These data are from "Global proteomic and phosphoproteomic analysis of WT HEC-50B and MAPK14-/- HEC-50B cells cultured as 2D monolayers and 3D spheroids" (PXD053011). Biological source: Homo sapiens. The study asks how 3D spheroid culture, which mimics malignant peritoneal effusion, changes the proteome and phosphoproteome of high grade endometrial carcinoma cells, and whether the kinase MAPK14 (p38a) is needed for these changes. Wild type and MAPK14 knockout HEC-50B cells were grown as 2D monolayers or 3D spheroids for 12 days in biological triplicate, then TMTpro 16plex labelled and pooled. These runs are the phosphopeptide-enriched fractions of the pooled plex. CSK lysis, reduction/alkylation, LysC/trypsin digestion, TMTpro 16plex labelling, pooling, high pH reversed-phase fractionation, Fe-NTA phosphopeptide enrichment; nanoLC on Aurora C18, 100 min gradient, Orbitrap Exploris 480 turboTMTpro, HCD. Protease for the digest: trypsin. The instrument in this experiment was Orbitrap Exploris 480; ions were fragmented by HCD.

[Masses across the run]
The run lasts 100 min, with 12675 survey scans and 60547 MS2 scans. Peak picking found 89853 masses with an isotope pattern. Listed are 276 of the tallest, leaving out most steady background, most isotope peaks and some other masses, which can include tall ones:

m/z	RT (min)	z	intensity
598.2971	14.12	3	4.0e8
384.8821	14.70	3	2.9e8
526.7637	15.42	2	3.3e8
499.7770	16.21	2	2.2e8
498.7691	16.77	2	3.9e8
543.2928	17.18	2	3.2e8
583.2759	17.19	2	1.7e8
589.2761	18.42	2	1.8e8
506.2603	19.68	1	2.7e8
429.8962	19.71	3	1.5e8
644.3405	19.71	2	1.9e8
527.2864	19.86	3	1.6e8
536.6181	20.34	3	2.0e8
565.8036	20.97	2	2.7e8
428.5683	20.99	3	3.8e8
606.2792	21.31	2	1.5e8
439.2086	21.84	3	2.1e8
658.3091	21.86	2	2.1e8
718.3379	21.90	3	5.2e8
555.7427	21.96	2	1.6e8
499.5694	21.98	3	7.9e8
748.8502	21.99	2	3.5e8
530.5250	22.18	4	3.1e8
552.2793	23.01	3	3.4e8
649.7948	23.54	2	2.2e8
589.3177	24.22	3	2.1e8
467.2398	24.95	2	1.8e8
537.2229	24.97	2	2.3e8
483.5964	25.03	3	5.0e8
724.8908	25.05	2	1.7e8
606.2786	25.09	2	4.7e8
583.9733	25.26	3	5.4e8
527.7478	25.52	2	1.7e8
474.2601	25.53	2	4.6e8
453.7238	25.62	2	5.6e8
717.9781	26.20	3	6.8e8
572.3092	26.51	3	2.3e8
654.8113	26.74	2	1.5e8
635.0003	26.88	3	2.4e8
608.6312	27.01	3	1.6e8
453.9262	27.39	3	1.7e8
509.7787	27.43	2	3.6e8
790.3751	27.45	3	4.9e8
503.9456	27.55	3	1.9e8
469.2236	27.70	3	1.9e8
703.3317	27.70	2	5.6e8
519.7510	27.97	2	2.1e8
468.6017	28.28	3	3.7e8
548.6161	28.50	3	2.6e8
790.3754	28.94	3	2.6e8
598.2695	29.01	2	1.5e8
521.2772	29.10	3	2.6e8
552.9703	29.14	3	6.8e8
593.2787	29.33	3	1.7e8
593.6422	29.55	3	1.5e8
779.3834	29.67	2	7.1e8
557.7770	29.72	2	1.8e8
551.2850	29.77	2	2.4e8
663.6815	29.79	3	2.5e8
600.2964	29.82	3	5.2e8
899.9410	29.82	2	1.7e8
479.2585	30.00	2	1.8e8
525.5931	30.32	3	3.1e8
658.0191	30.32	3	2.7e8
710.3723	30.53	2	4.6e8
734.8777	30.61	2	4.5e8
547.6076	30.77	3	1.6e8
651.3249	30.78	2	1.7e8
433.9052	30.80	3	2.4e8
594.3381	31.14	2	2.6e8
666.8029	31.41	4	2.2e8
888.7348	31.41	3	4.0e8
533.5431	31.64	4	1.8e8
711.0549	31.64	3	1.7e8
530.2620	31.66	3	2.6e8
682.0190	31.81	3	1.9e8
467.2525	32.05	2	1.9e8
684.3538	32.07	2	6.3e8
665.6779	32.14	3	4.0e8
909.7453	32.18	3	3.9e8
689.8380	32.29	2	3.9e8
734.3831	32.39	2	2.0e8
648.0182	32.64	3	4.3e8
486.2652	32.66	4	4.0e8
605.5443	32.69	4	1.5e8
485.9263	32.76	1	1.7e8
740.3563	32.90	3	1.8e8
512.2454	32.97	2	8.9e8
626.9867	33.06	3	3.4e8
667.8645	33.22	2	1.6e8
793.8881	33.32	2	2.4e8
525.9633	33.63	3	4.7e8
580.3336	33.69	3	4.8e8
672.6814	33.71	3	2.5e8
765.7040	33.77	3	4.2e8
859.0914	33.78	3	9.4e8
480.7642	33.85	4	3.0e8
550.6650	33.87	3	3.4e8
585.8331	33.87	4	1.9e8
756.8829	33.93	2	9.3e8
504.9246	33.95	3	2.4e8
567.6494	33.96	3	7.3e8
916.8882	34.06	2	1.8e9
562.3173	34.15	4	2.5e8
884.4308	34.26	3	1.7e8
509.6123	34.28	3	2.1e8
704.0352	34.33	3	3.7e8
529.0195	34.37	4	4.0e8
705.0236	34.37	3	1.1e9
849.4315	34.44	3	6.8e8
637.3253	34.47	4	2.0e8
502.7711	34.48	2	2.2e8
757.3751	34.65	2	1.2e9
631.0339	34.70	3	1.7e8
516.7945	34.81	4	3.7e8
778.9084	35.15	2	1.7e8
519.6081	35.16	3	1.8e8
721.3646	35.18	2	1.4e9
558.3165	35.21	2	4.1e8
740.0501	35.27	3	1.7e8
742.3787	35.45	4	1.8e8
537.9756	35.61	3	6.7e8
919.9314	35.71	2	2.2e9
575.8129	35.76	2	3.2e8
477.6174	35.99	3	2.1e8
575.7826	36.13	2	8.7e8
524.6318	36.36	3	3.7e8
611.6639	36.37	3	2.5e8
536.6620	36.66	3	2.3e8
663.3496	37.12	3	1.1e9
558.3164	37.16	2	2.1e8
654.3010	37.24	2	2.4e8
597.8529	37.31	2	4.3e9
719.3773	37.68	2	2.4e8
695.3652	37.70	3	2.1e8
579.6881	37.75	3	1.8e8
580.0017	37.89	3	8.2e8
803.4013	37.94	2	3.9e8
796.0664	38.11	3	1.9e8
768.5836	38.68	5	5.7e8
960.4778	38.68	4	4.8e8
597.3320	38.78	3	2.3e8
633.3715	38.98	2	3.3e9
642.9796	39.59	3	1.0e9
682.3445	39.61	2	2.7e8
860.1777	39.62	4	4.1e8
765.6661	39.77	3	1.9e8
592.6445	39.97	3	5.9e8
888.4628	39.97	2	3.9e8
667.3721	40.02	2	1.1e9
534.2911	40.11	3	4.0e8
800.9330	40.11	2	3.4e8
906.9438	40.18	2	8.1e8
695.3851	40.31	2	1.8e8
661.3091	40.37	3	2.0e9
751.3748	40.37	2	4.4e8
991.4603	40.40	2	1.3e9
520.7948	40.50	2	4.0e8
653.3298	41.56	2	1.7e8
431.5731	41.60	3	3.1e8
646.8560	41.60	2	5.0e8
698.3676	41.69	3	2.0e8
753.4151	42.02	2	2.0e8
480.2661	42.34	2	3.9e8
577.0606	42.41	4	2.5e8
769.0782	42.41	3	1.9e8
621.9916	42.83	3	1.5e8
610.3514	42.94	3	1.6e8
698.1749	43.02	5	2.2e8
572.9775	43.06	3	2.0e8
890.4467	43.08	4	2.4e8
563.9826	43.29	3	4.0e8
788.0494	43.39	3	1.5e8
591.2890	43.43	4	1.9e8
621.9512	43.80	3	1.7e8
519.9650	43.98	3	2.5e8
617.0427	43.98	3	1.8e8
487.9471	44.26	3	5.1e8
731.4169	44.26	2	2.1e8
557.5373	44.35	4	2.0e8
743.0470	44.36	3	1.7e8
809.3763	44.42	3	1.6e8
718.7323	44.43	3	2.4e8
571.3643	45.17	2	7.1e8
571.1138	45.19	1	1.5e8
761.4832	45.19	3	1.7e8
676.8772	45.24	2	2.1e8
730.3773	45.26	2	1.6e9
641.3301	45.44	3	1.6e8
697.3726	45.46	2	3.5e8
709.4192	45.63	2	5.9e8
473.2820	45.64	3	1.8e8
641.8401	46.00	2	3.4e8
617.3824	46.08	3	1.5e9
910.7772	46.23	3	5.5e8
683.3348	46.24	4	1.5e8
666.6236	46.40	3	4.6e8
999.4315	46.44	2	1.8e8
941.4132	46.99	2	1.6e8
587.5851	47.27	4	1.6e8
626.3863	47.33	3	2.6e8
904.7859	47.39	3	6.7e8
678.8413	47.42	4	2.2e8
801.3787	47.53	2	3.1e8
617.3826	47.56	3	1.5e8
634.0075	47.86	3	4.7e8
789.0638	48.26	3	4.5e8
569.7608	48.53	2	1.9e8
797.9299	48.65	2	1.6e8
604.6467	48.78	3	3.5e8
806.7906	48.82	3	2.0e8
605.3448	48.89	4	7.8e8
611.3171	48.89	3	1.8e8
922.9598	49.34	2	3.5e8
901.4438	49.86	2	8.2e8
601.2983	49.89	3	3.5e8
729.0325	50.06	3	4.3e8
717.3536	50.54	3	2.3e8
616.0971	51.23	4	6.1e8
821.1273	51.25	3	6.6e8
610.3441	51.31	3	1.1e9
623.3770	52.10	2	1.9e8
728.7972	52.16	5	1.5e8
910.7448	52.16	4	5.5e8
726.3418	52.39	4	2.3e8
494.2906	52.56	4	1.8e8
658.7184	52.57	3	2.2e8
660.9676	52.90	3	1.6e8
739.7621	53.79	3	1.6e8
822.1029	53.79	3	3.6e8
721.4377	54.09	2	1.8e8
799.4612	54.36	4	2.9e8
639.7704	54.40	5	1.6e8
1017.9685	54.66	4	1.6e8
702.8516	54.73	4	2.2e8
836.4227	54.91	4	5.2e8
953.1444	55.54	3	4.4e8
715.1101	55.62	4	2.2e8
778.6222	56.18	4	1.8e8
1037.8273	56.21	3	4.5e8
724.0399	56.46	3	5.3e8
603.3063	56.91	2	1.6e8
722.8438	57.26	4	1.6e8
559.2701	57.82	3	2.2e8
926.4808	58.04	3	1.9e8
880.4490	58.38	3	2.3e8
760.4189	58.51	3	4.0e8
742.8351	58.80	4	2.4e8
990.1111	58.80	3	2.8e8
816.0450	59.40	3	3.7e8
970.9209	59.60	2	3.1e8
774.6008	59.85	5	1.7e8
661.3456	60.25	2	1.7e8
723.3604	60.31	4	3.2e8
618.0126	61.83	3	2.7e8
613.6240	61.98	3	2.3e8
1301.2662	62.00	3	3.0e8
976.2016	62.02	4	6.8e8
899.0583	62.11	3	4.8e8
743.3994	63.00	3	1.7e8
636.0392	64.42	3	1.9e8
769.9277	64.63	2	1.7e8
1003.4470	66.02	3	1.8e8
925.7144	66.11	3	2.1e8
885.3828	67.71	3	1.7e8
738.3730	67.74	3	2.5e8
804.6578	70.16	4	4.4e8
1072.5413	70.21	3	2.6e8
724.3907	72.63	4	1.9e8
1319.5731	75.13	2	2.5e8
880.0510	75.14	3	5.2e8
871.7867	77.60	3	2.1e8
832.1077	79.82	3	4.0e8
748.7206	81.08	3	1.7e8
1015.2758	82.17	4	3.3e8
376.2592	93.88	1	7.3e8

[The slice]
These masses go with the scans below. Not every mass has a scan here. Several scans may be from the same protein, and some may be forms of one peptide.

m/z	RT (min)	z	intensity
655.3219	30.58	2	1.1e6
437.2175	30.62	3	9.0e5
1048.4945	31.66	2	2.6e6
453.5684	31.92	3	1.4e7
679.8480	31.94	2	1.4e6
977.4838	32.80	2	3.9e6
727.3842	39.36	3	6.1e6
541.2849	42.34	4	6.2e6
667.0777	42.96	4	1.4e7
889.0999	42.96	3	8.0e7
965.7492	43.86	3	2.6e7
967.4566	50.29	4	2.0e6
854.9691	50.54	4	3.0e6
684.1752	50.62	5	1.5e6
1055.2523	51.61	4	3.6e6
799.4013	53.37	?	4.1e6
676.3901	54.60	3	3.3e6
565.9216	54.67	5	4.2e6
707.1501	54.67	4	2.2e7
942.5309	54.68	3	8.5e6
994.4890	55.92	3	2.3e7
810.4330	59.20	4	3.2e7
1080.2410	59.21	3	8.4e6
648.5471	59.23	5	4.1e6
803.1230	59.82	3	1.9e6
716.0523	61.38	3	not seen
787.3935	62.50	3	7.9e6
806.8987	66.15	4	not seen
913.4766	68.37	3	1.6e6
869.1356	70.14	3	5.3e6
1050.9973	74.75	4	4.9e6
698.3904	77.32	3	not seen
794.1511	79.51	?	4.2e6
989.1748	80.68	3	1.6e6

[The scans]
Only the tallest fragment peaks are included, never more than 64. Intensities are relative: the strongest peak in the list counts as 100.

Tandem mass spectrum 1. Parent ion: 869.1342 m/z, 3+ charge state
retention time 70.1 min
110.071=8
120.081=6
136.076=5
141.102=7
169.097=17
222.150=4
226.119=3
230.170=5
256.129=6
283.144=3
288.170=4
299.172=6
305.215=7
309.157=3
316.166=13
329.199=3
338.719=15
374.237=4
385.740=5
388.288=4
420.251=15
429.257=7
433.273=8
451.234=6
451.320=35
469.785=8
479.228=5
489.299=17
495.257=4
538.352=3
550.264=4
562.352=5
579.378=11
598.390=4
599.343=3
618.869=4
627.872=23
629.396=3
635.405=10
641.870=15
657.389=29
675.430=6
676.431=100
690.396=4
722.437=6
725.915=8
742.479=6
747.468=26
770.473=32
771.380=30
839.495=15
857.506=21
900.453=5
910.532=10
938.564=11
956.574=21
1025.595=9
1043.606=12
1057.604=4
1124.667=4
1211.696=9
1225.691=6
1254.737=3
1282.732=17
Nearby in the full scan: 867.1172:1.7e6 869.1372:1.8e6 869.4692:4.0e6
Ion assignments: 120.081: immonium F, 136.076: immonium Y, 141.102: internal PA-28, 169.097: internal PA, 226.119: internal PQ, 256.129: internal SPA, 305.215: whole tag, 316.166: internal PAF, 338.719: y3^2, 374.237: y4^2, 451.320: y1, 479.228: internal PAFY, 489.299: b2, 550.264: internal PAFYA, 562.352: y2-17, 579.378: y2, 629.396: a4, 657.389: b4, 676.431: y3, 742.479: a5, 747.468: y4, 770.473: b5, 839.495: b6-18, 857.506: b6, 910.532: y5, 938.564: b7-18, 956.574: b7, 1025.595: b8-18, 1043.606: b8, 1057.604: y6, 1124.667: b9-18, 1211.696: b10-98, 1225.691: y8, 1282.732: b11-98
Proposed sequence: (tmtpro)-PSPAISVSVS(ph)APAFYAPQK(tmtpro), probability 90%; or (tmtpro)-PSPAISVS(ph)VSAPAFYAPQK(tmtpro), probability 10%
Source protein: Zyxin (ZYX, Q15942)

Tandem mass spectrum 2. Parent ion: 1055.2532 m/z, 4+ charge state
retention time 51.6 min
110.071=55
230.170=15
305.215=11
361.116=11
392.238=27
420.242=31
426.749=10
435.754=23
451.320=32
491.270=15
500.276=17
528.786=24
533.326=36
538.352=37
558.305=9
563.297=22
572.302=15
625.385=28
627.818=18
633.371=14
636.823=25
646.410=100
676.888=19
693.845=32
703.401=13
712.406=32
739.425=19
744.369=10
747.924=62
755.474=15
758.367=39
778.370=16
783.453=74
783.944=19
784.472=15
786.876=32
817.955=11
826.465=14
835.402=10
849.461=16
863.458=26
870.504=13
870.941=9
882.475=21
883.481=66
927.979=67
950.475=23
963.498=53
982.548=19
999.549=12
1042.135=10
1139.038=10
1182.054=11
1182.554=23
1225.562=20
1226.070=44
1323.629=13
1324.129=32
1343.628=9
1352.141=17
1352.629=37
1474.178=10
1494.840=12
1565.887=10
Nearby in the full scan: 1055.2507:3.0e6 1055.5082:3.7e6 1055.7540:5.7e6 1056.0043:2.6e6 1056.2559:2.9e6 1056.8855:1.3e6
Ion assignments: 110.071: immonium H, 305.215: whole tag, 392.238: b4^2, 420.242: b1, 426.749: b5-18^2, 435.754: b5^2, 451.320: y1, 491.270: b6-18^2, 500.276: b6^2, 528.786: b7^2, 533.326: b2, 538.352: y2, 563.297: b8-18^2, 572.302: b8^2, 625.385: y3, 627.818: b9-18^2, 636.823: b9^2, 646.410: b3, 693.845: b10^2, 739.425: y4, 758.367: b11^2, 778.370: b12-17^2, 786.876: b12^2, 826.465: y5, 835.402: b13^2, 870.504: b5, 883.481: y6, 950.475: y14^2, 982.548: y7, 999.549: b6, 1182.054: y19^2, 1182.554: y19^2 13C, 1225.562: y20^2, 1226.070: y20^2 13C, 1323.629: y22^2, 1324.129: y22^2 13C, 1343.628: y23-17^2, 1352.141: y23^2
Proposed sequence: (tmtpro)-DLLHSEGSENEGPVSSSSSDC(cam)RETEELVGSNSSK(tmtpro), probability 99%
Source protein: Serine/threonine-protein phosphatase 4 regulatory subunit 2 (PPP4R2, Q9NY27)

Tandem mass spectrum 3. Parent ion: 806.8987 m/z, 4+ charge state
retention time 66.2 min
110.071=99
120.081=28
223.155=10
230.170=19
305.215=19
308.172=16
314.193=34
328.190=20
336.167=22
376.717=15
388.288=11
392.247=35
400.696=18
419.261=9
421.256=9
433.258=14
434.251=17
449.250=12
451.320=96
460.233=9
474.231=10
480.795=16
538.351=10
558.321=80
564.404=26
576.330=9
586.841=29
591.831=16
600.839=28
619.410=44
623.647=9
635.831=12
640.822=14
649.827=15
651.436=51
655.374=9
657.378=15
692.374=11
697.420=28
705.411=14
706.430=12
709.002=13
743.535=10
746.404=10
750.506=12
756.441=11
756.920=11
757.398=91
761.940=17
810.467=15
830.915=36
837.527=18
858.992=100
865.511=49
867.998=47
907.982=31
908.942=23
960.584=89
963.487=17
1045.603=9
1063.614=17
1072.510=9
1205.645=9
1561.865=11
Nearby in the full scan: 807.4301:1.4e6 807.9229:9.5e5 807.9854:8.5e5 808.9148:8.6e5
Ion assignments: 110.071: immonium H, 120.081: immonium F, 305.215: whole tag, 400.696: b5^2, 451.320: y1, 474.231: b6^2, 564.404: y2, 651.436: y3, 750.506: y4, 830.915: b12^2, 908.942: b14-98^2
Proposed sequence: (tmtpro)-GHEGDFLIRDSESS(ph)PNDFSVSLK(tmtpro), probability 75%; or (tmtpro)-GHEGDFLIRDSES(ph)SPNDFSVSLK(tmtpro), probability 10%; or something unlisted, probability 15%
Source protein: SH2/SH3 adapter protein NCK1 (NCK1, P16333)

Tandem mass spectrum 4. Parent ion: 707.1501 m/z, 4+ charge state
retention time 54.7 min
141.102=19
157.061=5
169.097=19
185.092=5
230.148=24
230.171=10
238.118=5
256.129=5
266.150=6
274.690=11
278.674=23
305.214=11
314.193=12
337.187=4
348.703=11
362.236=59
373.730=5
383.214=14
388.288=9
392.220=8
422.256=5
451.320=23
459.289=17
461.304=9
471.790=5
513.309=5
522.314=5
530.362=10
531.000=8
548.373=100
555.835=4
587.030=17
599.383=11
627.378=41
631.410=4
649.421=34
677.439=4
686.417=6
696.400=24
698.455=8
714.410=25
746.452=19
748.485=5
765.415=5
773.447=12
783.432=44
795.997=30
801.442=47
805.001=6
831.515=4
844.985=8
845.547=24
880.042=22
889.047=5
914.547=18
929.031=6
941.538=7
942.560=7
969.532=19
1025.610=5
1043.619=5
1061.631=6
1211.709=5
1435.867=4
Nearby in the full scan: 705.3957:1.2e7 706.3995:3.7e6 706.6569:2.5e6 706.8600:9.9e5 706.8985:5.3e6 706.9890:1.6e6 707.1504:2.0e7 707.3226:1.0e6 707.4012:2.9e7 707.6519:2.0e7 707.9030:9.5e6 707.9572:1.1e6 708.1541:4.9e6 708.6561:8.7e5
Ion assignments: 141.102: internal PA-28, 169.097: internal PA, 185.092: internal SP, 238.118: internal PAS-18, 256.129: internal PAS, 266.150: internal PPA, 274.690: y2^2, 305.214: whole tag, 337.187: internal PAPA, 362.236: b1, 451.320: y1, 459.289: b2, 530.362: y2-18, 548.373: y2, 599.383: a4, 627.378: b4, 631.410: y3-18, 649.421: y3, 686.417: a5, 696.400: b5-18, 698.455: internal PAPK(tmtpro), 714.410: b5, 748.485: y4, 773.447: a6, 783.432: b6-18, 795.997: y9-98^2, 801.442: b6, 831.515: y10-98^2, 844.985: y9^2, 845.547: y5, 880.042: y11-98^2, 929.031: y11^2, 941.538: a8, 969.532: b8, 1061.631: y7-98
Proposed sequence: (tmtpro)-GPPASSPAPAPK(tmtpro)FS(ph)PVTPK(tmtpro), probability 99%
Source protein: Zyxin (ZYX, Q15942)

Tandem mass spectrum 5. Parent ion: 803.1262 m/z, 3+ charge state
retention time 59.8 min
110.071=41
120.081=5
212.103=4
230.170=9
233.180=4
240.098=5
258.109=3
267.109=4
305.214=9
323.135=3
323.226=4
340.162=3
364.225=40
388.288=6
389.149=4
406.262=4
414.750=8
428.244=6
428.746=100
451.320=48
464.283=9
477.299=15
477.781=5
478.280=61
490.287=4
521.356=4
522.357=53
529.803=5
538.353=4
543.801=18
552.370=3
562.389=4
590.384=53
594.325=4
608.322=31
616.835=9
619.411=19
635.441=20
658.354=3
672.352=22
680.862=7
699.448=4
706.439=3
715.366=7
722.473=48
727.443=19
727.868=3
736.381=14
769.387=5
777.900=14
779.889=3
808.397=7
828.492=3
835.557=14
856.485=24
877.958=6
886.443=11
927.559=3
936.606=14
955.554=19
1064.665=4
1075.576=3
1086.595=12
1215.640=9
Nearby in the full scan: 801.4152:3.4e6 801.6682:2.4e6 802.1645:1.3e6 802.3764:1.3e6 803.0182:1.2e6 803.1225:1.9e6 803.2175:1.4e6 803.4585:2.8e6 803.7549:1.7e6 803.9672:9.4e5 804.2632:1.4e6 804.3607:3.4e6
Ion assignments: 110.071: immonium H, 240.098: internal EQ-18, 258.109: internal EQ, 267.109: internal HE, 305.214: whole tag, 364.225: b4^2, 389.149: internal MEQ, 406.262: b1, 428.746: b5^2, 451.320: y1, 477.299: b2, 478.280: b6^2, 522.357: y2, 543.801: b7^2, 562.389: a3, 590.384: b3, 608.322: b8^2, 635.441: y3, 672.352: b9^2, 699.448: a4, 722.473: y4, 727.443: b4, 727.868: b10-17^2, 736.381: b10^2, 777.900: b11-18^2, 828.492: a5, 835.557: y5, 856.485: b5, 877.958: b13-18^2, 927.559: a6, 936.606: y6, 955.554: b6, 1064.665: y7, 1086.595: b7, 1215.640: b8
Proposed sequence: (tmtpro)-TAIHEVMEQQTISIAK(tmtpro), probability 99%
Source protein: DNA replication licensing factor MCM7 (MCM7, P33993)

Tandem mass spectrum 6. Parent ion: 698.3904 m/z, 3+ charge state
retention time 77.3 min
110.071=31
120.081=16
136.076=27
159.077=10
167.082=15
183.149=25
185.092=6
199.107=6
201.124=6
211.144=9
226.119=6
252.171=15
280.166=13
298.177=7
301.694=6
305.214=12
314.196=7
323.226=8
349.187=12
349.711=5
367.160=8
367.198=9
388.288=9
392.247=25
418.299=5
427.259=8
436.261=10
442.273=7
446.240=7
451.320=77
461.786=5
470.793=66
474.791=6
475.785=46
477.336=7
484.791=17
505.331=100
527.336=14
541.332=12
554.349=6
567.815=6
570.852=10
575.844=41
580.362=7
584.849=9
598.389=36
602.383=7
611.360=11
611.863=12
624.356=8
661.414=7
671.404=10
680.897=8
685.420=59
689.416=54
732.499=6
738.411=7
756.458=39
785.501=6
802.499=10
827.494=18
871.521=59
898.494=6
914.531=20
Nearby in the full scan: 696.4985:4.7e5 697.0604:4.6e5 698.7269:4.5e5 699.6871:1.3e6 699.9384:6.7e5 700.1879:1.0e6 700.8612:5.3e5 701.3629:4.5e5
Ion assignments: 136.076: immonium Y, 280.166: internal LPS-18, 298.177: internal LPS, 305.214: whole tag, 392.247: b1, 427.259: y5-18^2, 436.261: y5^2, 451.320: y1, 477.336: a2, 505.331: b2, 570.852: y7^2, 602.383: b3, 671.404: b4-18, 689.416: b4, 871.521: y5
Proposed sequence: (tmtpro)-SLPSS(ph)PLRLGSYK(tmtpro), probability 45%; or something unlisted, probability 55%
Source protein: Serine/threonine-protein phosphatase with EF-hands 2 (PPEF2, O14830), if the peptide is right

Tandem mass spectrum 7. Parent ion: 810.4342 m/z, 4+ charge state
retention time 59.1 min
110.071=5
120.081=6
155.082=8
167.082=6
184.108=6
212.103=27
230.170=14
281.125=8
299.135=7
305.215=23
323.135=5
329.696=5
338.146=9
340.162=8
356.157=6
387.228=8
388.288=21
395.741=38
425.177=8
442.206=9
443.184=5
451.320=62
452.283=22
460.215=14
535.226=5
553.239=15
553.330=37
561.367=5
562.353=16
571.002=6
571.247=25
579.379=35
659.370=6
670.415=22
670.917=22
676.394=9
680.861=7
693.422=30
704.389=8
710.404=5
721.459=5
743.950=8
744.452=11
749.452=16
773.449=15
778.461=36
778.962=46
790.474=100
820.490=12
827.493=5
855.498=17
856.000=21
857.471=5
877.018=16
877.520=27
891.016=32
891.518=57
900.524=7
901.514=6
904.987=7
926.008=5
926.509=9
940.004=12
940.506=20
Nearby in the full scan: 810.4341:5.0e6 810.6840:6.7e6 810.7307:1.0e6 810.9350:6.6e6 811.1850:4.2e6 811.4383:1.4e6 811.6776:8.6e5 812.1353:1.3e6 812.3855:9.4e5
Ion assignments: 120.081: immonium F, 155.082: internal PG, 184.108: internal PN-28, 212.103: internal PN, 299.135: internal PGGS, 305.215: whole tag, 340.162: internal QPN, 356.157: internal PGGSG, 387.228: y4-17^2, 395.741: y4^2, 451.320: y1, 452.283: b1, 553.330: b2, 561.367: y2-18, 562.353: y2-17, 579.379: y2, 670.415: b7^2, 670.917: b7^2 13C, 676.394: y3-17, 680.861: y11^2, 693.422: y3, 721.459: a4, 743.950: b8^2, 744.452: b8^2 13C, 749.452: b4, 773.449: y4-17, 778.461: b9-98^2, 778.962: b9-98^2 13C, 790.474: y4, 820.490: b5, 855.498: b11-98^2, 856.000: b11-98^2 13C, 891.016: b12-98^2, 891.518: b12-98^2 13C, 901.514: y5-17, 940.004: b12^2, 940.506: b12^2 13C
Proposed sequence: (tmtpro)-FTPVASK(tmtpro)FS(ph)PGAPGGSGSQPNQK(tmtpro), probability 98%
Source protein: Zyxin (ZYX, Q15942)

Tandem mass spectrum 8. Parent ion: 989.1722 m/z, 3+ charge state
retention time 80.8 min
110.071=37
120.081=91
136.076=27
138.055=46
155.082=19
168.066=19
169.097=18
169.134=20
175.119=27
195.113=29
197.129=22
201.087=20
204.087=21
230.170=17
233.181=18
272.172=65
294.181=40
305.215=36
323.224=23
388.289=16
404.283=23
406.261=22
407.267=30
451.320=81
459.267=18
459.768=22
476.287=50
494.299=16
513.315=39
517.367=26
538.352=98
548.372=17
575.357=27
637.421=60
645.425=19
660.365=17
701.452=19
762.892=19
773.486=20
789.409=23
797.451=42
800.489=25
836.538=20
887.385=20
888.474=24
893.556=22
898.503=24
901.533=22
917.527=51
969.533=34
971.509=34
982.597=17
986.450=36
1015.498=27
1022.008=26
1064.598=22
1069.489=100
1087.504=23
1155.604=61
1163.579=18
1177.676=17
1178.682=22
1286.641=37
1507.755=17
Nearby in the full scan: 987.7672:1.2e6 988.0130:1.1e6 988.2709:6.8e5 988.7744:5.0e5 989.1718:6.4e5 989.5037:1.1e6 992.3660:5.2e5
Ion assignments: 175.119: y1, 272.172: y2, 294.181: internal PPV, 305.215: whole tag, 406.261: b1, 407.267: internal PPVL, 494.299: internal PPVLS, 660.365: b4-98, 789.409: b5-98, 797.451: y7, 887.385: b5, 888.474: b6-98, 898.503: y8, 969.533: y9, 986.450: b6, 1069.489: b7-18, 1087.504: b7, 1155.604: y11, 1286.641: y12
Proposed sequence: (tmtpro)-TNS(ph)AEVTPPVLSVMGEATPVSIEPR, probability 98%
Source protein: Mitotic deacetylase-associated SANT domain protein (MIDEAS, Q6PJG2)

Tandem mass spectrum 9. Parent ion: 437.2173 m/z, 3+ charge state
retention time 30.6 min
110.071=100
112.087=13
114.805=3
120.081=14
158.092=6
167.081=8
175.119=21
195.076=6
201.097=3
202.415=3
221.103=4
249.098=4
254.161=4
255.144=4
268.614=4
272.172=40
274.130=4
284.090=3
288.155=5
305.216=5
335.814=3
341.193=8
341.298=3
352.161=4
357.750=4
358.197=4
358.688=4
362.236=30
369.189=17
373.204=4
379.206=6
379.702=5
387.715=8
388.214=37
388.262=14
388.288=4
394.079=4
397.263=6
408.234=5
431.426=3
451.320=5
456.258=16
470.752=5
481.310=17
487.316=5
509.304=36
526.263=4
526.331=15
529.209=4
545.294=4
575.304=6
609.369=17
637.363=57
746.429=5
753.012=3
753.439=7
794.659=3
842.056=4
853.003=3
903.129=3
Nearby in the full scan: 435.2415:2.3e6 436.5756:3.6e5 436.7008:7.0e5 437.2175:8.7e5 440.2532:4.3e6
Ion assignments: 110.071: immonium H, 112.087: immonium R-17, 120.081: immonium F, 158.092: y1-17, 175.119: y1, 254.161: y2-18, 255.144: y2-17, 268.614: y4^2, 272.172: y2, 288.155: y5-98^2, 305.216: whole tag, 341.193: y3-98, 362.236: b1, 379.206: b4-17^2, 387.715: b4^2, 470.752: b6-98^2, 481.310: a2, 509.304: b2, 575.304: y5-98, 609.369: a3, 637.363: b3
Proposed sequence: (tmtpro)-GFQHPS(ph)PR, probability 99%
Source protein: Double-stranded RNA-specific adenosine deaminase (ADAR, P55265)

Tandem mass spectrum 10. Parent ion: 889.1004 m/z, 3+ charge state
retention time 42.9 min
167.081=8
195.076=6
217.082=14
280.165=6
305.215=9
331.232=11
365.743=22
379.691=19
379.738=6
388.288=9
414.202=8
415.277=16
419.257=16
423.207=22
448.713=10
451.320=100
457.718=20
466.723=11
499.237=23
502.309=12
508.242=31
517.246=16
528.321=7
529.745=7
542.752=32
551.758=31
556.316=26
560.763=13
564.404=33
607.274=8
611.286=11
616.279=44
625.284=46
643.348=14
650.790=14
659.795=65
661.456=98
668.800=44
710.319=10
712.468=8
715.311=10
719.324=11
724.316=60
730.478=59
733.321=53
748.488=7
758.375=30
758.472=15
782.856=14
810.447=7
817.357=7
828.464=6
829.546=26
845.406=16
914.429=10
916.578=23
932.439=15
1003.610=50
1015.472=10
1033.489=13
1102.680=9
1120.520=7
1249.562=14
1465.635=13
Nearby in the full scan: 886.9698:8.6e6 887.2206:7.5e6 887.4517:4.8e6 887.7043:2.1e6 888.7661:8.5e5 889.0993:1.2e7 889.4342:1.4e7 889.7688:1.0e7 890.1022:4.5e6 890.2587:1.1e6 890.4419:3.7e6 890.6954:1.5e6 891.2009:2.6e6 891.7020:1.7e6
Ion assignments: 217.082: internal SE, 305.215: whole tag, 331.232: y3^2, 365.743: y4-98^2, 379.691: b4^2, 414.202: b5-18^2, 415.277: y5-98^2, 419.257: b1, 423.207: b5^2, 451.320: y1, 457.718: b6-18^2, 466.723: b6^2, 502.309: y7-98^2, 508.242: b7-18^2, 517.246: b7^2, 528.321: a2, 551.758: b8-18^2, 556.316: b2, 560.763: b8^2, 564.404: y2, 616.279: b9-18^2, 625.284: b9^2, 643.348: b3, 659.795: b10-18^2, 661.456: y3, 668.800: b10^2, 724.316: b11-18^2, 730.478: y4-98, 733.321: b11^2, 758.375: b4, 782.856: b12^2, 810.447: y4-18, 829.546: y5-98, 845.406: b5, 914.429: b6-18, 916.578: y6-98, 932.439: b6, 1003.610: y7-98, 1015.472: b7-18, 1033.489: b7, 1102.680: y8-98, 1120.520: b8, 1249.562: b9, 1465.635: b11
Proposed sequence: (tmtpro)-NHSDSSTSESEVSSVS(ph)PLK(tmtpro), probability 99%
Source protein: Serine/threonine-protein phosphatase 4 regulatory subunit 2 (PPP4R2, Q9NY27)

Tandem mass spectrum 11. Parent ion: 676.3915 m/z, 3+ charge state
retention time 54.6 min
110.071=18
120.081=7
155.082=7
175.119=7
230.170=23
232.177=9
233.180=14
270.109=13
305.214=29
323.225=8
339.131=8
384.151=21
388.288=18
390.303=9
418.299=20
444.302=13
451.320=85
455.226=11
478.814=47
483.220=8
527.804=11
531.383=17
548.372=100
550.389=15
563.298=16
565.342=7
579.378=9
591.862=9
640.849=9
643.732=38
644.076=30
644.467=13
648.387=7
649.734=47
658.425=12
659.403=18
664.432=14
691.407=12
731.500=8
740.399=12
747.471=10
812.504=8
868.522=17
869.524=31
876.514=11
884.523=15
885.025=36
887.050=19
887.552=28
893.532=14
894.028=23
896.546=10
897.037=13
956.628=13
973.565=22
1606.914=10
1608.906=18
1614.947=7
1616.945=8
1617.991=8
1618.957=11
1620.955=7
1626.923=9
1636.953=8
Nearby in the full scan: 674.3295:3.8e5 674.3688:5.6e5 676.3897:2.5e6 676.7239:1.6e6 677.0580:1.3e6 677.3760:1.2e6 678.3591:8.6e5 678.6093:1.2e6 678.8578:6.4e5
Ion assignments: 305.214: whole tag, 390.303: a1, 418.299: b1, 444.302: b5^2, 451.320: y1, 478.814: b6-98^2, 527.804: b6^2, 531.383: b2, 548.372: y2, 591.862: b8-98^2, 640.849: b8^2, 643.732: precursor-98^3, 644.467: b3, 658.425: y3-18, 659.403: y3-17, 691.407: b10-98^2, 731.500: b4, 740.399: b10^2, 747.471: y4, 876.514: y5, 956.628: b6-98, 973.565: y6
Proposed sequence: (tmtpro)-LLLSRS(ph)PEAQPK(tmtpro), probability 99%
Source protein: Double-stranded RNA-specific adenosine deaminase (ADAR, P55265)

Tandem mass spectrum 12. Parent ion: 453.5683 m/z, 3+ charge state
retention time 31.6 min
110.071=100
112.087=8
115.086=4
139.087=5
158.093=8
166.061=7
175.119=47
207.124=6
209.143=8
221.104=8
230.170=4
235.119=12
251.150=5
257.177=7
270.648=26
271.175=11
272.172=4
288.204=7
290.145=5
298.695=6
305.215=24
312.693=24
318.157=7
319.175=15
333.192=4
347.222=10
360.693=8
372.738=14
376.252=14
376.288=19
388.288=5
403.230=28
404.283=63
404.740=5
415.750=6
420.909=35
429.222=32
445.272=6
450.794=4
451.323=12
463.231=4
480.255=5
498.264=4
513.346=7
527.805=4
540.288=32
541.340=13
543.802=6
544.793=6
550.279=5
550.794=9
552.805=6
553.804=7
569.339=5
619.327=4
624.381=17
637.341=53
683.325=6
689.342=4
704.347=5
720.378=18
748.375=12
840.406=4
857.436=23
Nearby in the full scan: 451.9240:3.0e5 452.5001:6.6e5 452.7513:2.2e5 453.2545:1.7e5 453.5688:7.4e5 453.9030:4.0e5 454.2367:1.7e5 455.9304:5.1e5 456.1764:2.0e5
Ion assignments: 110.071: immonium H, 112.087: immonium R-17, 158.093: y1-17, 175.119: y1, 207.124: internal PH-28, 235.119: internal PH, 251.150: internal HL, 270.648: y4^2, 271.175: b2^2, 290.145: y2, 305.215: whole tag, 312.693: b3-98^2, 319.175: y5^2, 360.693: y6-98^2, 376.288: a1, 403.230: y3, 404.283: b1, 420.909: precursor-98^3, 429.222: y7-98^2, 463.231: internal PHLD, 513.346: a2, 540.288: y4, 541.340: b2, 543.802: b7-98^2, 619.327: y5-18, 624.381: b3-98, 637.341: y5, 704.347: b3-18, 720.378: y6-98, 857.436: y7-98
Proposed sequence: (tmtpro)-VHT(ph)PHLDR, probability 99%
Source protein: Hepatocyte growth factor receptor (MET, P08581)

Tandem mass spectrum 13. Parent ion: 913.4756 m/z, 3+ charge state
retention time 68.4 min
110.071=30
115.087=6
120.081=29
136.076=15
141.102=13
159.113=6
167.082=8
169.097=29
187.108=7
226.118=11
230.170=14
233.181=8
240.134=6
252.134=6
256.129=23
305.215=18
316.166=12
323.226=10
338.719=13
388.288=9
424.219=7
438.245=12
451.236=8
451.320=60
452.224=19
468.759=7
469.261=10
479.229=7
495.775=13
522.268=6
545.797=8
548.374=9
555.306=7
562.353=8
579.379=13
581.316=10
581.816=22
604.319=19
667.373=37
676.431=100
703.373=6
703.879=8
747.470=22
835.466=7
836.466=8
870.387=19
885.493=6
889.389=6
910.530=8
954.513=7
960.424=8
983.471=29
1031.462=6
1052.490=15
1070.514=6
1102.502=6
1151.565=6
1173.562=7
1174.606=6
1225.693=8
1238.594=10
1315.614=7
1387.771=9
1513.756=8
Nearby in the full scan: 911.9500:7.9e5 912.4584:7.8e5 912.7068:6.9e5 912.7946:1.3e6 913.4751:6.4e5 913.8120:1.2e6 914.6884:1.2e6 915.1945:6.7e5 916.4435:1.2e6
Compared with scan 1, this peptide measures about 133.02 Da heavier. The peaks in common include that scan's y1, y2, y3, y3^2, y4, y5 and y8.
Ion assignments: 120.081: immonium F, 136.076: immonium Y, 141.102: internal AP-28, 159.113: internal SV-28, 167.082: b2-18, 169.097: internal AP, 187.108: internal SV, 226.118: internal PQ, 240.134: internal APA, 256.129: internal SAP, 305.215: whole tag, 316.166: internal PAF, 338.719: y3^2, 438.245: b4, 451.320: y1, 479.229: internal PAFY, 562.353: y2-17, 579.379: y2, 604.319: b6-98, 676.431: y3, 747.470: y4, 870.387: b8, 885.493: b9-98, 910.530: y5, 983.471: b9, 1052.490: b10-18, 1070.514: b10, 1151.565: b11-18, 1225.693: y8, 1238.594: b12-18
Proposed sequence: (ac)-AAPRPS(ph)PAISVSVSAPAFYAPQK(tmtpro), probability 99%
Source protein: Zyxin (ZYX, Q15942)

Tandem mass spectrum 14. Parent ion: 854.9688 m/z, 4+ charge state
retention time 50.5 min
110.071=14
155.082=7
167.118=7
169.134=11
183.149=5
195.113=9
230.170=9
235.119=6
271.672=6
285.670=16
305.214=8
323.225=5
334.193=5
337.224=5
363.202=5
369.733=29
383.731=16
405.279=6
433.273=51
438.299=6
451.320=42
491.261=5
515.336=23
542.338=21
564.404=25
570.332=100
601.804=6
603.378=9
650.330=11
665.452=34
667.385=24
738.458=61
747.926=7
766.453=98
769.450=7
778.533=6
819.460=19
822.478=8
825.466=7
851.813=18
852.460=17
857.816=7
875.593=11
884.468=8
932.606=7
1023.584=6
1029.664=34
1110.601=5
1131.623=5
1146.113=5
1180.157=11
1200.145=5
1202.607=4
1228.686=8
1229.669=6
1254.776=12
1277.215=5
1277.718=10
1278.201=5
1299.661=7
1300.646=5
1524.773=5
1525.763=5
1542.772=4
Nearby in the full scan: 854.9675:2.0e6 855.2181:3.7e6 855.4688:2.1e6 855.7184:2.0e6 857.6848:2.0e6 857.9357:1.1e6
Ion assignments: 110.071: immonium H, 155.082: internal PG, 167.118: internal PP-28, 195.113: internal PP, 235.119: internal HP, 285.670: b2^2, 305.214: whole tag, 334.193: b3^2, 363.202: internal PPPA, 383.731: b4^2, 405.279: a1, 433.273: b1, 438.299: y5^2, 451.320: y1, 491.261: internal PPPAQ, 515.336: y7^2, 542.338: a2, 564.404: y2, 570.332: b2, 665.452: y3, 667.385: b3, 738.458: a4, 766.453: b4, 778.533: y4, 875.593: y5, 884.468: y22^3, 932.606: y6, 1029.664: y7, 1180.157: y20-98^2, 1228.686: y21-98^2, 1254.776: y10, 1277.215: y22-98^2, 1277.718: y22-98^2 13C
Proposed sequence: (tmtpro)-QHPVPPPAQNQNQVRS(ph)PGAPGPLTLK(tmtpro), probability 99%
Source protein: Zyxin (ZYX, Q15942)

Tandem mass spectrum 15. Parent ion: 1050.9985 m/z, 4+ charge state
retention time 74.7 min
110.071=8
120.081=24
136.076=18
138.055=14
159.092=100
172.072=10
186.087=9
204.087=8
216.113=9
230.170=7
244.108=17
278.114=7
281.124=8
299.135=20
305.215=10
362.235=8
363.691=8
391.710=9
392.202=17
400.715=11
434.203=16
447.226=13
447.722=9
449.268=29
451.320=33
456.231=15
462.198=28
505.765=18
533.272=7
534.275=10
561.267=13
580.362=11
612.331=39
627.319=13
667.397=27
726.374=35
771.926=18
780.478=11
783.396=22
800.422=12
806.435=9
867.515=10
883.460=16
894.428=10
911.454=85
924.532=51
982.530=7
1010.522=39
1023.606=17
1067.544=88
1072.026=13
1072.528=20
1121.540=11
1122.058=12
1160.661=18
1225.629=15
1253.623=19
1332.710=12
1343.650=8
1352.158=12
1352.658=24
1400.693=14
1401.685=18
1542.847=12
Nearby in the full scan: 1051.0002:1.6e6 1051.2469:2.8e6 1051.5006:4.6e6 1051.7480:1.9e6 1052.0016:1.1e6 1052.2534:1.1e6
Ion assignments: 110.071: immonium H, 120.081: immonium F, 136.076: immonium Y, 159.092: immonium W, 172.072: internal NG, 186.087: internal GQ, 216.113: internal GW-28, 244.108: internal GW, 278.114: internal YN, 281.124: internal PSN-18, 299.135: internal PSN, 305.215: whole tag, 362.235: b1, 449.268: b2, 451.320: y1, 462.198: internal PSNY, 561.267: internal PSNYV, 580.362: y2, 612.331: b3, 667.397: y3, 726.374: b4, 771.926: y12^2, 780.478: y4, 783.396: b5, 806.435: y13-98^2, 867.515: y5, 883.460: a6, 894.428: b6-17, 911.454: b6, 924.532: y6, 982.530: a7, 1010.522: b7, 1023.606: y7, 1067.544: b8, 1072.026: y18-98^2, 1072.528: y18-98^2 13C, 1160.661: y8, 1225.629: a9, 1253.623: b9, 1332.710: y10, 1352.158: y23-98^2, 1352.658: y23-98^2 13C, 1400.693: b10, 1401.685: b10 13C, 1542.847: y12
Proposed sequence: (tmtpro)-GSYNGQVGWFPSNYVTEEGDS(ph)PLGDHVGSLSEK(tmtpro), probability 98%
Source protein: SH2/SH3 adapter protein NCK1 (NCK1, P16333)

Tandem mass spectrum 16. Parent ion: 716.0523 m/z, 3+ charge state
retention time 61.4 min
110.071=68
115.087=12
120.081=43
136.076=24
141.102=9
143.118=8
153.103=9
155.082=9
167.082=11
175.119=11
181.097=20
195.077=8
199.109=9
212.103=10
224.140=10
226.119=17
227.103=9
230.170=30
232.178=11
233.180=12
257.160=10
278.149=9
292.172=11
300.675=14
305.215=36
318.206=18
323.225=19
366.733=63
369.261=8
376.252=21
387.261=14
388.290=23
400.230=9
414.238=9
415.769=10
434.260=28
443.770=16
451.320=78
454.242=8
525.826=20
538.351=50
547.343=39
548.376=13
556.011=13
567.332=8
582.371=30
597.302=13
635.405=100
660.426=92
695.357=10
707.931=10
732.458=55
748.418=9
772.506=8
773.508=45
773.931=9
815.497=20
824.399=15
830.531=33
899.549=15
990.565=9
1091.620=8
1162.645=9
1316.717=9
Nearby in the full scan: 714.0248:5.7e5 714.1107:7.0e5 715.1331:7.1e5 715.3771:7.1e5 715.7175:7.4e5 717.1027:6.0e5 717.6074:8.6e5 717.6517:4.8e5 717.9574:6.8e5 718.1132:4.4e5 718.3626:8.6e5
Ion assignments: 305.215: whole tag, 318.206: y3^2, 366.733: y4^2, 434.260: b1, 443.770: y6-98^2, 451.320: y1, 538.351: y2, 547.343: b2, 635.405: y3, 660.426: b3, 732.458: y4, 773.508: b4, 815.497: y5-98, 830.531: b5, 990.565: b6, 1091.620: b7, 1162.645: b8, 1316.717: b10-98
Proposed sequence: (tmtpro)-EILLGC(cam)TAAT(ph)PPSK(tmtpro), probability 99%
Source protein: Lysine-specific demethylase 3A (KDM3A, Q9Y4C1)

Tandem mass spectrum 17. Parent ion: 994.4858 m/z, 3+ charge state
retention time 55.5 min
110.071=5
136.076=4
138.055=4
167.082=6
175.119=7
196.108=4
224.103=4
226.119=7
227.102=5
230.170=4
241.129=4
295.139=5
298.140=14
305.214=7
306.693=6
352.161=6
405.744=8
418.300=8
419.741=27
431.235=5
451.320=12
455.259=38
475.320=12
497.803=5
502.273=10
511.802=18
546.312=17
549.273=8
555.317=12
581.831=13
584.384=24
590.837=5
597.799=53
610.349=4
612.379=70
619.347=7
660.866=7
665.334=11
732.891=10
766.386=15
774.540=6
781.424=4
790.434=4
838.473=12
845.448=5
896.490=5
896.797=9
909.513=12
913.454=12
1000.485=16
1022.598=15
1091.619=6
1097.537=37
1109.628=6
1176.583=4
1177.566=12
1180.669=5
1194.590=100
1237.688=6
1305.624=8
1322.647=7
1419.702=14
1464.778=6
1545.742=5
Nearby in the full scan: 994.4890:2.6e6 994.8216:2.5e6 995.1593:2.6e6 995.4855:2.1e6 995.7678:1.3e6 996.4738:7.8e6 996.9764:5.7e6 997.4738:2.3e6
Ion assignments: 110.071: immonium H, 136.076: immonium Y, 175.119: y1, 226.119: internal PQ, 227.102: internal PE, 298.140: internal PEA, 305.214: whole tag, 306.693: b3^2, 418.300: b1, 419.741: b5^2, 431.235: y3, 455.259: b6^2, 475.320: b2, 502.273: y4, 511.802: b7^2, 546.312: b8-18^2, 549.273: y9^2, 555.317: b8^2, 581.831: b9-18^2, 584.384: a3, 590.837: b9^2, 597.799: y10^2, 612.379: b3, 619.347: b10^2, 660.866: b11-18^2, 665.334: y5, 732.891: b13-98^2, 766.386: y6, 781.424: b14-98^2, 838.473: b5, 845.448: b15-98^2, 909.513: b6, 913.454: y7, 1000.485: y8, 1022.598: b7, 1091.619: b8-18, 1097.537: y9, 1109.628: b8, 1176.583: y10-18, 1177.566: y10-17, 1180.669: b9, 1194.590: y10, 1237.688: b10, 1305.624: y11-17, 1322.647: y11, 1419.702: y12, 1464.778: b13-98, 1545.742: y14-98
Proposed sequence: (tmtpro)-LGHPEALSAGTGS(ph)PQPPSFTYAQQR, probability 75%; or (tmtpro)-LGHPEALSAGT(ph)GSPQPPSFTYAQQR, probability 25%
Source protein: Zyxin (ZYX, Q15942)

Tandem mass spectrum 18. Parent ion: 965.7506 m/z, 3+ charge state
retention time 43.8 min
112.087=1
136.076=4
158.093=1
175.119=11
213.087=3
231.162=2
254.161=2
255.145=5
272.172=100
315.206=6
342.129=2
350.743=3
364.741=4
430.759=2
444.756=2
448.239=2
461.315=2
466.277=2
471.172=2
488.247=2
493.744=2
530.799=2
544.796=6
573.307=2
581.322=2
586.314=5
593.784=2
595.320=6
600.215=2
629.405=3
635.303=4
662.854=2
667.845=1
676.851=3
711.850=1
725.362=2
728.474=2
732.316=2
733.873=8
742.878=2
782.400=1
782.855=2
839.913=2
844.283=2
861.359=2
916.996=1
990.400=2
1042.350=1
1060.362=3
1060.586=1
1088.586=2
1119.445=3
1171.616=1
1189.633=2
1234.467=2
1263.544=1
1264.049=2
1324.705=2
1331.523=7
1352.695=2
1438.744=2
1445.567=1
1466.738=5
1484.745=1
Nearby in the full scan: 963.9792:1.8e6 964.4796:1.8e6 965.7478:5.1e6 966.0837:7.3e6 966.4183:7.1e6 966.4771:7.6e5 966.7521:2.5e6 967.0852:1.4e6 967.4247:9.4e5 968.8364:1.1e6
Ion assignments: 112.087: immonium R-17, 136.076: immonium Y, 158.093: y1-17, 175.119: y1, 213.087: internal PD, 231.162: b1^2, 254.161: y2-18, 255.145: y2-17, 272.172: y2, 315.206: b3-98^2, 342.129: internal PDE, 364.741: b4-98^2, 444.756: b5-98^2, 461.315: b1, 471.172: internal PDEE, 488.247: y4, 493.744: b5^2, 544.796: b7-98^2, 593.784: b7^2, 595.320: b8-98^2, 600.215: internal PDEEE, 629.405: b3-98, 635.303: b8-18^2, 676.851: b9-98^2, 728.474: b4-98, 732.316: y6, 733.873: b10-98^2, 782.400: b11-98^2, 782.855: b10^2, 839.913: b12-98^2, 861.359: y7, 990.400: y8, 1088.586: b7-98, 1119.445: y9, 1189.633: b8-98, 1234.467: y10, 1263.544: b19-98^2, 1264.049: b19-98^2 13C, 1331.523: y11, 1352.695: b9-98, 1445.567: y12, 1466.738: b10-98
Proposed sequence: (tmtpro)-RVS(ph)VC(cam)AETYNPDEEEEDTDPR, probability 99%
Source protein: cAMP-dependent protein kinase type II-alpha regulatory subunit (PRKAR2A, P13861)

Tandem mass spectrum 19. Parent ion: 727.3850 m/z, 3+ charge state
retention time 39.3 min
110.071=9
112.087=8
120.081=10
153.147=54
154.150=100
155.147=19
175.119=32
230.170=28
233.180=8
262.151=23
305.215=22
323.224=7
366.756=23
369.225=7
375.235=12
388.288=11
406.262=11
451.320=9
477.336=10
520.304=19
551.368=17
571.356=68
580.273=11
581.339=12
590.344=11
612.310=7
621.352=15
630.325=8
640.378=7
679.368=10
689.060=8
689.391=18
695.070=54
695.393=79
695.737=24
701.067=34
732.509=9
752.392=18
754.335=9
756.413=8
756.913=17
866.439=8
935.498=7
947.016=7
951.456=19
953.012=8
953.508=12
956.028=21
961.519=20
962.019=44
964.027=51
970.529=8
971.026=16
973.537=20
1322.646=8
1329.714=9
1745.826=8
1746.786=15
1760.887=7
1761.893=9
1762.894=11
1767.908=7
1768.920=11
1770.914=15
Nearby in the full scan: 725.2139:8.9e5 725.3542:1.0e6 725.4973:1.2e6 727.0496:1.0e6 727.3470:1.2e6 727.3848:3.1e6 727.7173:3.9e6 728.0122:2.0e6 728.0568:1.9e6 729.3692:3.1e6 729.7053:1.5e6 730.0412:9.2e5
Ion assignments: 112.087: immonium R-17, 175.119: y1, 262.151: y2, 305.215: whole tag, 375.235: y3, 406.262: b1, 520.304: b2, 571.356: y5, 621.352: b3, 640.378: y6-98, 752.392: b4, 756.413: b9-98^2, 866.439: b5
Proposed sequence: (tmtpro)-TNTMNGSK(tmtpro)S(ph)PVISR, probability 95%
Source protein: Protein enabled homolog (ENAH, Q8N8S7)

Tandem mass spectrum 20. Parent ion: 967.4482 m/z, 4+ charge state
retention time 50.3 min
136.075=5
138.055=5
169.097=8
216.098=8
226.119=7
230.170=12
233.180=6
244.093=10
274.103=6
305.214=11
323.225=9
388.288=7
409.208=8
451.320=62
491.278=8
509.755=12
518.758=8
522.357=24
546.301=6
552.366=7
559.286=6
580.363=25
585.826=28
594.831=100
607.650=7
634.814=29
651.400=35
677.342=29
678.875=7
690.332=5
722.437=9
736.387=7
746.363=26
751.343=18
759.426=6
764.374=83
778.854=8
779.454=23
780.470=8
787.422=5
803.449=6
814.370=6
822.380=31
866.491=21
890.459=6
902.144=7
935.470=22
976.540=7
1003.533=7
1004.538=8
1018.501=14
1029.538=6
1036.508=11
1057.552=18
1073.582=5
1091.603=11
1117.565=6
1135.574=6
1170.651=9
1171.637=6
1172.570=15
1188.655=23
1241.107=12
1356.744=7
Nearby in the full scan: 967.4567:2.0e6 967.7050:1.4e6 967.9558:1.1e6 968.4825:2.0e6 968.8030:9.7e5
Ion assignments: 305.214: whole tag, 451.320: y1, 580.363: y2, 651.400: y3, 751.343: b4, 779.454: y4, 822.380: b5, 866.491: y5, 935.470: b6, 1018.501: b7-18, 1036.508: b7, 1117.565: b8-18, 1135.574: b8
Proposed sequence: (tmtpro)-ESDDALTVNEETSEENNQMEESDVSQAEK(tmtpro) at M+1, probability 80%; or (tmtpro)-ESDDALTVN(deam)EETSEENNQMEESDVSQAEK(tmtpro), probability 5%; or something unlisted, probability 15%
Source protein: Serine/threonine-protein phosphatase 4 regulatory subunit 2 (PPP4R2, Q9NY27)

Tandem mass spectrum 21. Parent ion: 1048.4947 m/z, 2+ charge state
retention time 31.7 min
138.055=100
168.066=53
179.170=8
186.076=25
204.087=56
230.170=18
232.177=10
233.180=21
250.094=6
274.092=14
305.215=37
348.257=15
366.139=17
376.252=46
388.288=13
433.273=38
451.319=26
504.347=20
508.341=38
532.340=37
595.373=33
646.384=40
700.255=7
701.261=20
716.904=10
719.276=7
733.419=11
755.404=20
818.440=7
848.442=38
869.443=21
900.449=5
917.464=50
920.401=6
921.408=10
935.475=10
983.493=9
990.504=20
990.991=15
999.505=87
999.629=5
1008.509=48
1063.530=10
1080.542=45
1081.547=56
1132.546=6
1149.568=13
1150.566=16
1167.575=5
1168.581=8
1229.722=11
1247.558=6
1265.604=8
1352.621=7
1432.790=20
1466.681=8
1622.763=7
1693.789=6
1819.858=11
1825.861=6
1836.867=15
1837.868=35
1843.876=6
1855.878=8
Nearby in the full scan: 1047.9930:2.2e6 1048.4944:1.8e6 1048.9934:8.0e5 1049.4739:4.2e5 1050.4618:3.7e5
Ion assignments: 305.215: whole tag, 348.257: a1, 376.252: b1, 433.273: b2, 451.319: y1, 504.347: a3, 508.341: y2, 532.340: b3, 595.373: y3, 646.384: b4, 733.419: b5, 755.404: y4, 848.442: b6, 869.443: y5, 917.464: b7-98, 983.493: y6, 1080.542: y7, 1081.547: y7 13C, 1149.568: y8-98, 1150.566: y8-98 13C
Proposed sequence: (tmtpro)-AGVNSDS(ph)PNNC(cam)SGK(tmtpro) at M+1, probability 99%
Source protein: Lysine-specific demethylase 3A (KDM3A, Q9Y4C1)

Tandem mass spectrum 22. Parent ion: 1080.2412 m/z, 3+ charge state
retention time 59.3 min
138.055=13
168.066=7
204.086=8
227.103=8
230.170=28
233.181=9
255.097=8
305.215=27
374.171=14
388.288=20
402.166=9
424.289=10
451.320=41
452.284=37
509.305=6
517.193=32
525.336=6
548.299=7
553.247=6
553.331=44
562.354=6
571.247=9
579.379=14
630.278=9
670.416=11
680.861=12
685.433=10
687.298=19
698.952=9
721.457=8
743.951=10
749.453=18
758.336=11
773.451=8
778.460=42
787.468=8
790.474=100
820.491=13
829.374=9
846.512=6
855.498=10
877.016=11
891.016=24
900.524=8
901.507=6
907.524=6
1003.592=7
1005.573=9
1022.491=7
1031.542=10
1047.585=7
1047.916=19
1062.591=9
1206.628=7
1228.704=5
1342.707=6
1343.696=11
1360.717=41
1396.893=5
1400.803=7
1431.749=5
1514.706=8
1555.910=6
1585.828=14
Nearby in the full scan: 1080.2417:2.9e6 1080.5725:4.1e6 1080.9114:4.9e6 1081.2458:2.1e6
Same neutral mass as scan 7, at another charge and at about the same time. The peaks in common include that scan's b4, b5, b7^2, b8^2, y1, y2, y4 and y11^2.
Ion assignments: 305.215: whole tag, 424.289: a1, 451.320: y1, 452.284: b1, 525.336: a2, 553.331: b2, 562.354: y2-17, 579.379: y2, 670.416: b7^2, 680.861: y11^2, 721.457: a4, 743.951: b8^2, 749.453: b4, 773.451: y4-17, 778.460: b9-98^2, 790.474: y4, 820.491: b5, 855.498: b11-98^2, 891.016: b12-98^2, 901.507: y5-17, 907.524: b6, 1005.573: y6, 1047.585: precursor-98^3, 1047.916: precursor-98^3 13C, 1062.591: y7, 1342.707: y11-18, 1343.696: y21^2, 1360.717: y11, 1431.749: y12, 1555.910: b9-98, 1585.828: y14
Proposed sequence: (tmtpro)-FTPVASK(tmtpro)FS(ph)PGAPGGSGSQPNQK(tmtpro), probability 99%
Source protein: Zyxin (ZYX, Q15942)

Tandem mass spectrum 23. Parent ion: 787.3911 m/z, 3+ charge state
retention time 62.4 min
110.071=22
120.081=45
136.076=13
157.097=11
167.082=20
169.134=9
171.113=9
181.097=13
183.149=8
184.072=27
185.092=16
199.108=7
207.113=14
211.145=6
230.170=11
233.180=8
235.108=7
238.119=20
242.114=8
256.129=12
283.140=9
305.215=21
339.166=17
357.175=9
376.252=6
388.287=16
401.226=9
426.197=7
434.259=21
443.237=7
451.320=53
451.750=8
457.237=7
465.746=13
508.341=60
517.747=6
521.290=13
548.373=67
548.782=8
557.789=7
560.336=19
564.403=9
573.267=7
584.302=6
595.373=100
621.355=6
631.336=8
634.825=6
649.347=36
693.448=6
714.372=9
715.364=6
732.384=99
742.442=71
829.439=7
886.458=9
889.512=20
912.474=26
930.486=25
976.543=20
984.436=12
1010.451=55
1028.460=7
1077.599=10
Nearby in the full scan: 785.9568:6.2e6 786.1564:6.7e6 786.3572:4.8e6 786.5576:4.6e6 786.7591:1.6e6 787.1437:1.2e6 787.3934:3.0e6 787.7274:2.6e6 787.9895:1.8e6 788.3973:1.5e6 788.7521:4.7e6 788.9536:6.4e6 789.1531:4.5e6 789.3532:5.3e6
Ion assignments: 120.081: immonium F, 157.097: internal PS-28, 167.082: internal PS-18, 171.113: internal PT-28, 181.097: internal PT-18, 185.092: internal PS, 199.108: internal PT, 207.113: internal SF-28, 235.108: internal SF, 238.119: internal PSA-18, 256.129: internal PSA, 305.215: whole tag, 357.175: internal TPSA, 434.259: b1, 451.320: y1, 508.341: y2, 521.290: b2, 595.373: y3, 621.355: a3, 631.336: b3-18, 649.347: b3, 732.384: b4-98, 742.442: y4, 829.439: b5-98, 889.512: y5, 930.486: b6-98, 976.543: y6, 1010.451: b6-18, 1028.460: b6, 1077.599: y7
Proposed sequence: (tmtpro)-ESQT(ph)PTPSATSFFSGK(tmtpro), probability 98%
Source protein: Double-stranded RNA-specific adenosine deaminase (ADAR, P55265)

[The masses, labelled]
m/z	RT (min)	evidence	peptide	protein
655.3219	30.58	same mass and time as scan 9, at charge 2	(tmtpro)-GFQHPS(ph)PR	ADAR
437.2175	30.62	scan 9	(tmtpro)-GFQHPS(ph)PR	ADAR
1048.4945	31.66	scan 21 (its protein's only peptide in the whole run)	(tmtpro)-AGVNSDS(ph)PNNC(cam)SGK(tmtpro) at M+1	KDM3A (rests on one peptide)
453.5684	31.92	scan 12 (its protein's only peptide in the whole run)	(tmtpro)-VHT(ph)PHLDR	MET (rests on one peptide)
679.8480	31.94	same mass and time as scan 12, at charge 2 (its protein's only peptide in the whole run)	(tmtpro)-VHT(ph)PHLDR	MET (rests on one peptide)
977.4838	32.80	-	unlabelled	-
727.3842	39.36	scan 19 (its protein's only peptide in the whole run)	(tmtpro)-TNTMNGSK(tmtpro)S(ph)PVISR	ENAH (rests on one peptide)
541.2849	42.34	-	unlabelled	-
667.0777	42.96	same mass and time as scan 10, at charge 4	(tmtpro)-NHSDSSTSESEVSSVS(ph)PLK(tmtpro)	PPP4R2
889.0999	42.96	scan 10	(tmtpro)-NHSDSSTSESEVSSVS(ph)PLK(tmtpro)	PPP4R2
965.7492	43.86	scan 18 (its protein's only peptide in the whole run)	(tmtpro)-RVS(ph)VC(cam)AETYNPDEEEEDTDPR	PRKAR2A (rests on one peptide)
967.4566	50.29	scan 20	(tmtpro)-ESDDALTVNEETSEENNQMEESDVSQAEK(tmtpro) at M+1 (uncertain)	PPP4R2
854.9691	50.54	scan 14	(tmtpro)-QHPVPPPAQNQNQVRS(ph)PGAPGPLTLK(tmtpro)	ZYX
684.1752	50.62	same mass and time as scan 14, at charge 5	(tmtpro)-QHPVPPPAQNQNQVRS(ph)PGAPGPLTLK(tmtpro)	ZYX
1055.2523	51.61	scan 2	(tmtpro)-DLLHSEGSENEGPVSSSSSDC(cam)RETEELVGSNSSK(tmtpro)	PPP4R2
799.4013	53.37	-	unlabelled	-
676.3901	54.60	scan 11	(tmtpro)-LLLSRS(ph)PEAQPK(tmtpro)	ADAR
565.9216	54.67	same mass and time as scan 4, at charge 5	(tmtpro)-GPPASSPAPAPK(tmtpro)FS(ph)PVTPK(tmtpro)	ZYX
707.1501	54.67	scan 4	(tmtpro)-GPPASSPAPAPK(tmtpro)FS(ph)PVTPK(tmtpro)	ZYX
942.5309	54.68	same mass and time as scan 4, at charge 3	(tmtpro)-GPPASSPAPAPK(tmtpro)FS(ph)PVTPK(tmtpro)	ZYX
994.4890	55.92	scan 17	(tmtpro)-LGHPEALSAGTGS(ph)PQPPSFTYAQQR (site uncertain)	ZYX
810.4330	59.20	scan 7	(tmtpro)-FTPVASK(tmtpro)FS(ph)PGAPGGSGSQPNQK(tmtpro)	ZYX
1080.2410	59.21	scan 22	(tmtpro)-FTPVASK(tmtpro)FS(ph)PGAPGGSGSQPNQK(tmtpro)	ZYX
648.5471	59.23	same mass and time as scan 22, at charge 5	(tmtpro)-FTPVASK(tmtpro)FS(ph)PGAPGGSGSQPNQK(tmtpro)	ZYX
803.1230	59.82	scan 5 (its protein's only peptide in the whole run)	(tmtpro)-TAIHEVMEQQTISIAK(tmtpro)	MCM7 (rests on one peptide)
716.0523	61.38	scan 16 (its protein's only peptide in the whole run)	(tmtpro)-EILLGC(cam)TAAT(ph)PPSK(tmtpro)	KDM3A (rests on one peptide)
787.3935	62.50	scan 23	(tmtpro)-ESQT(ph)PTPSATSFFSGK(tmtpro)	ADAR
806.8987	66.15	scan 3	(tmtpro)-GHEGDFLIRDSESS(ph)PNDFSVSLK(tmtpro) (site uncertain)	NCK1
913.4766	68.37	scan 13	(ac)-AAPRPS(ph)PAISVSVSAPAFYAPQK(tmtpro)	ZYX
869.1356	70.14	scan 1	(tmtpro)-PSPAISVSVS(ph)APAFYAPQK(tmtpro) (site uncertain)	ZYX
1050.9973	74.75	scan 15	(tmtpro)-GSYNGQVGWFPSNYVTEEGDS(ph)PLGDHVGSLSEK(tmtpro)	NCK1
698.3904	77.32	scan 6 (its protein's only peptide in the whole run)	(tmtpro)-SLPSS(ph)PLRLGSYK(tmtpro) (only a guess)	PPEF2, if the peptide is right (rests on one peptide)
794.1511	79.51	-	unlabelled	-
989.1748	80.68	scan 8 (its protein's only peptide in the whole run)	(tmtpro)-TNS(ph)AEVTPPVLSVMGEATPVSIEPR	MIDEAS (rests on one peptide)

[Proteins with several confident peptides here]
- Scans 1, 4, 7, 13, 14, 17 and 22: 6 peptides of Zyxin (ZYX, Q15942). These scans cover residues 2-24, 254-320 and 329-354 of its 572 residues.
- Scans 2, 10 and 20: 3 peptides of Serine/threonine-protein phosphatase 4 regulatory subunit 2 (PPP4R2, Q9NY27). These scans cover residues 211-229 and 328-390 of its 417 residues.
- Scans 3 and 15: 2 peptides of SH2/SH3 adapter protein NCK1 (NCK1, P16333). These scans cover residues 146-178 and 300-322 of its 377 residues.
- Scans 9, 11 and 23: 3 peptides of Double-stranded RNA-specific adenosine deaminase (ADAR, P55265). These scans cover residues 107-114, 598-613 and 820-831 of its 1226 residues.
- Scans 16 and 21: 2 peptides of Lysine-specific demethylase 3A (KDM3A, Q9Y4C1). These scans cover residues 299-312 and 457-470 of its 1321 residues.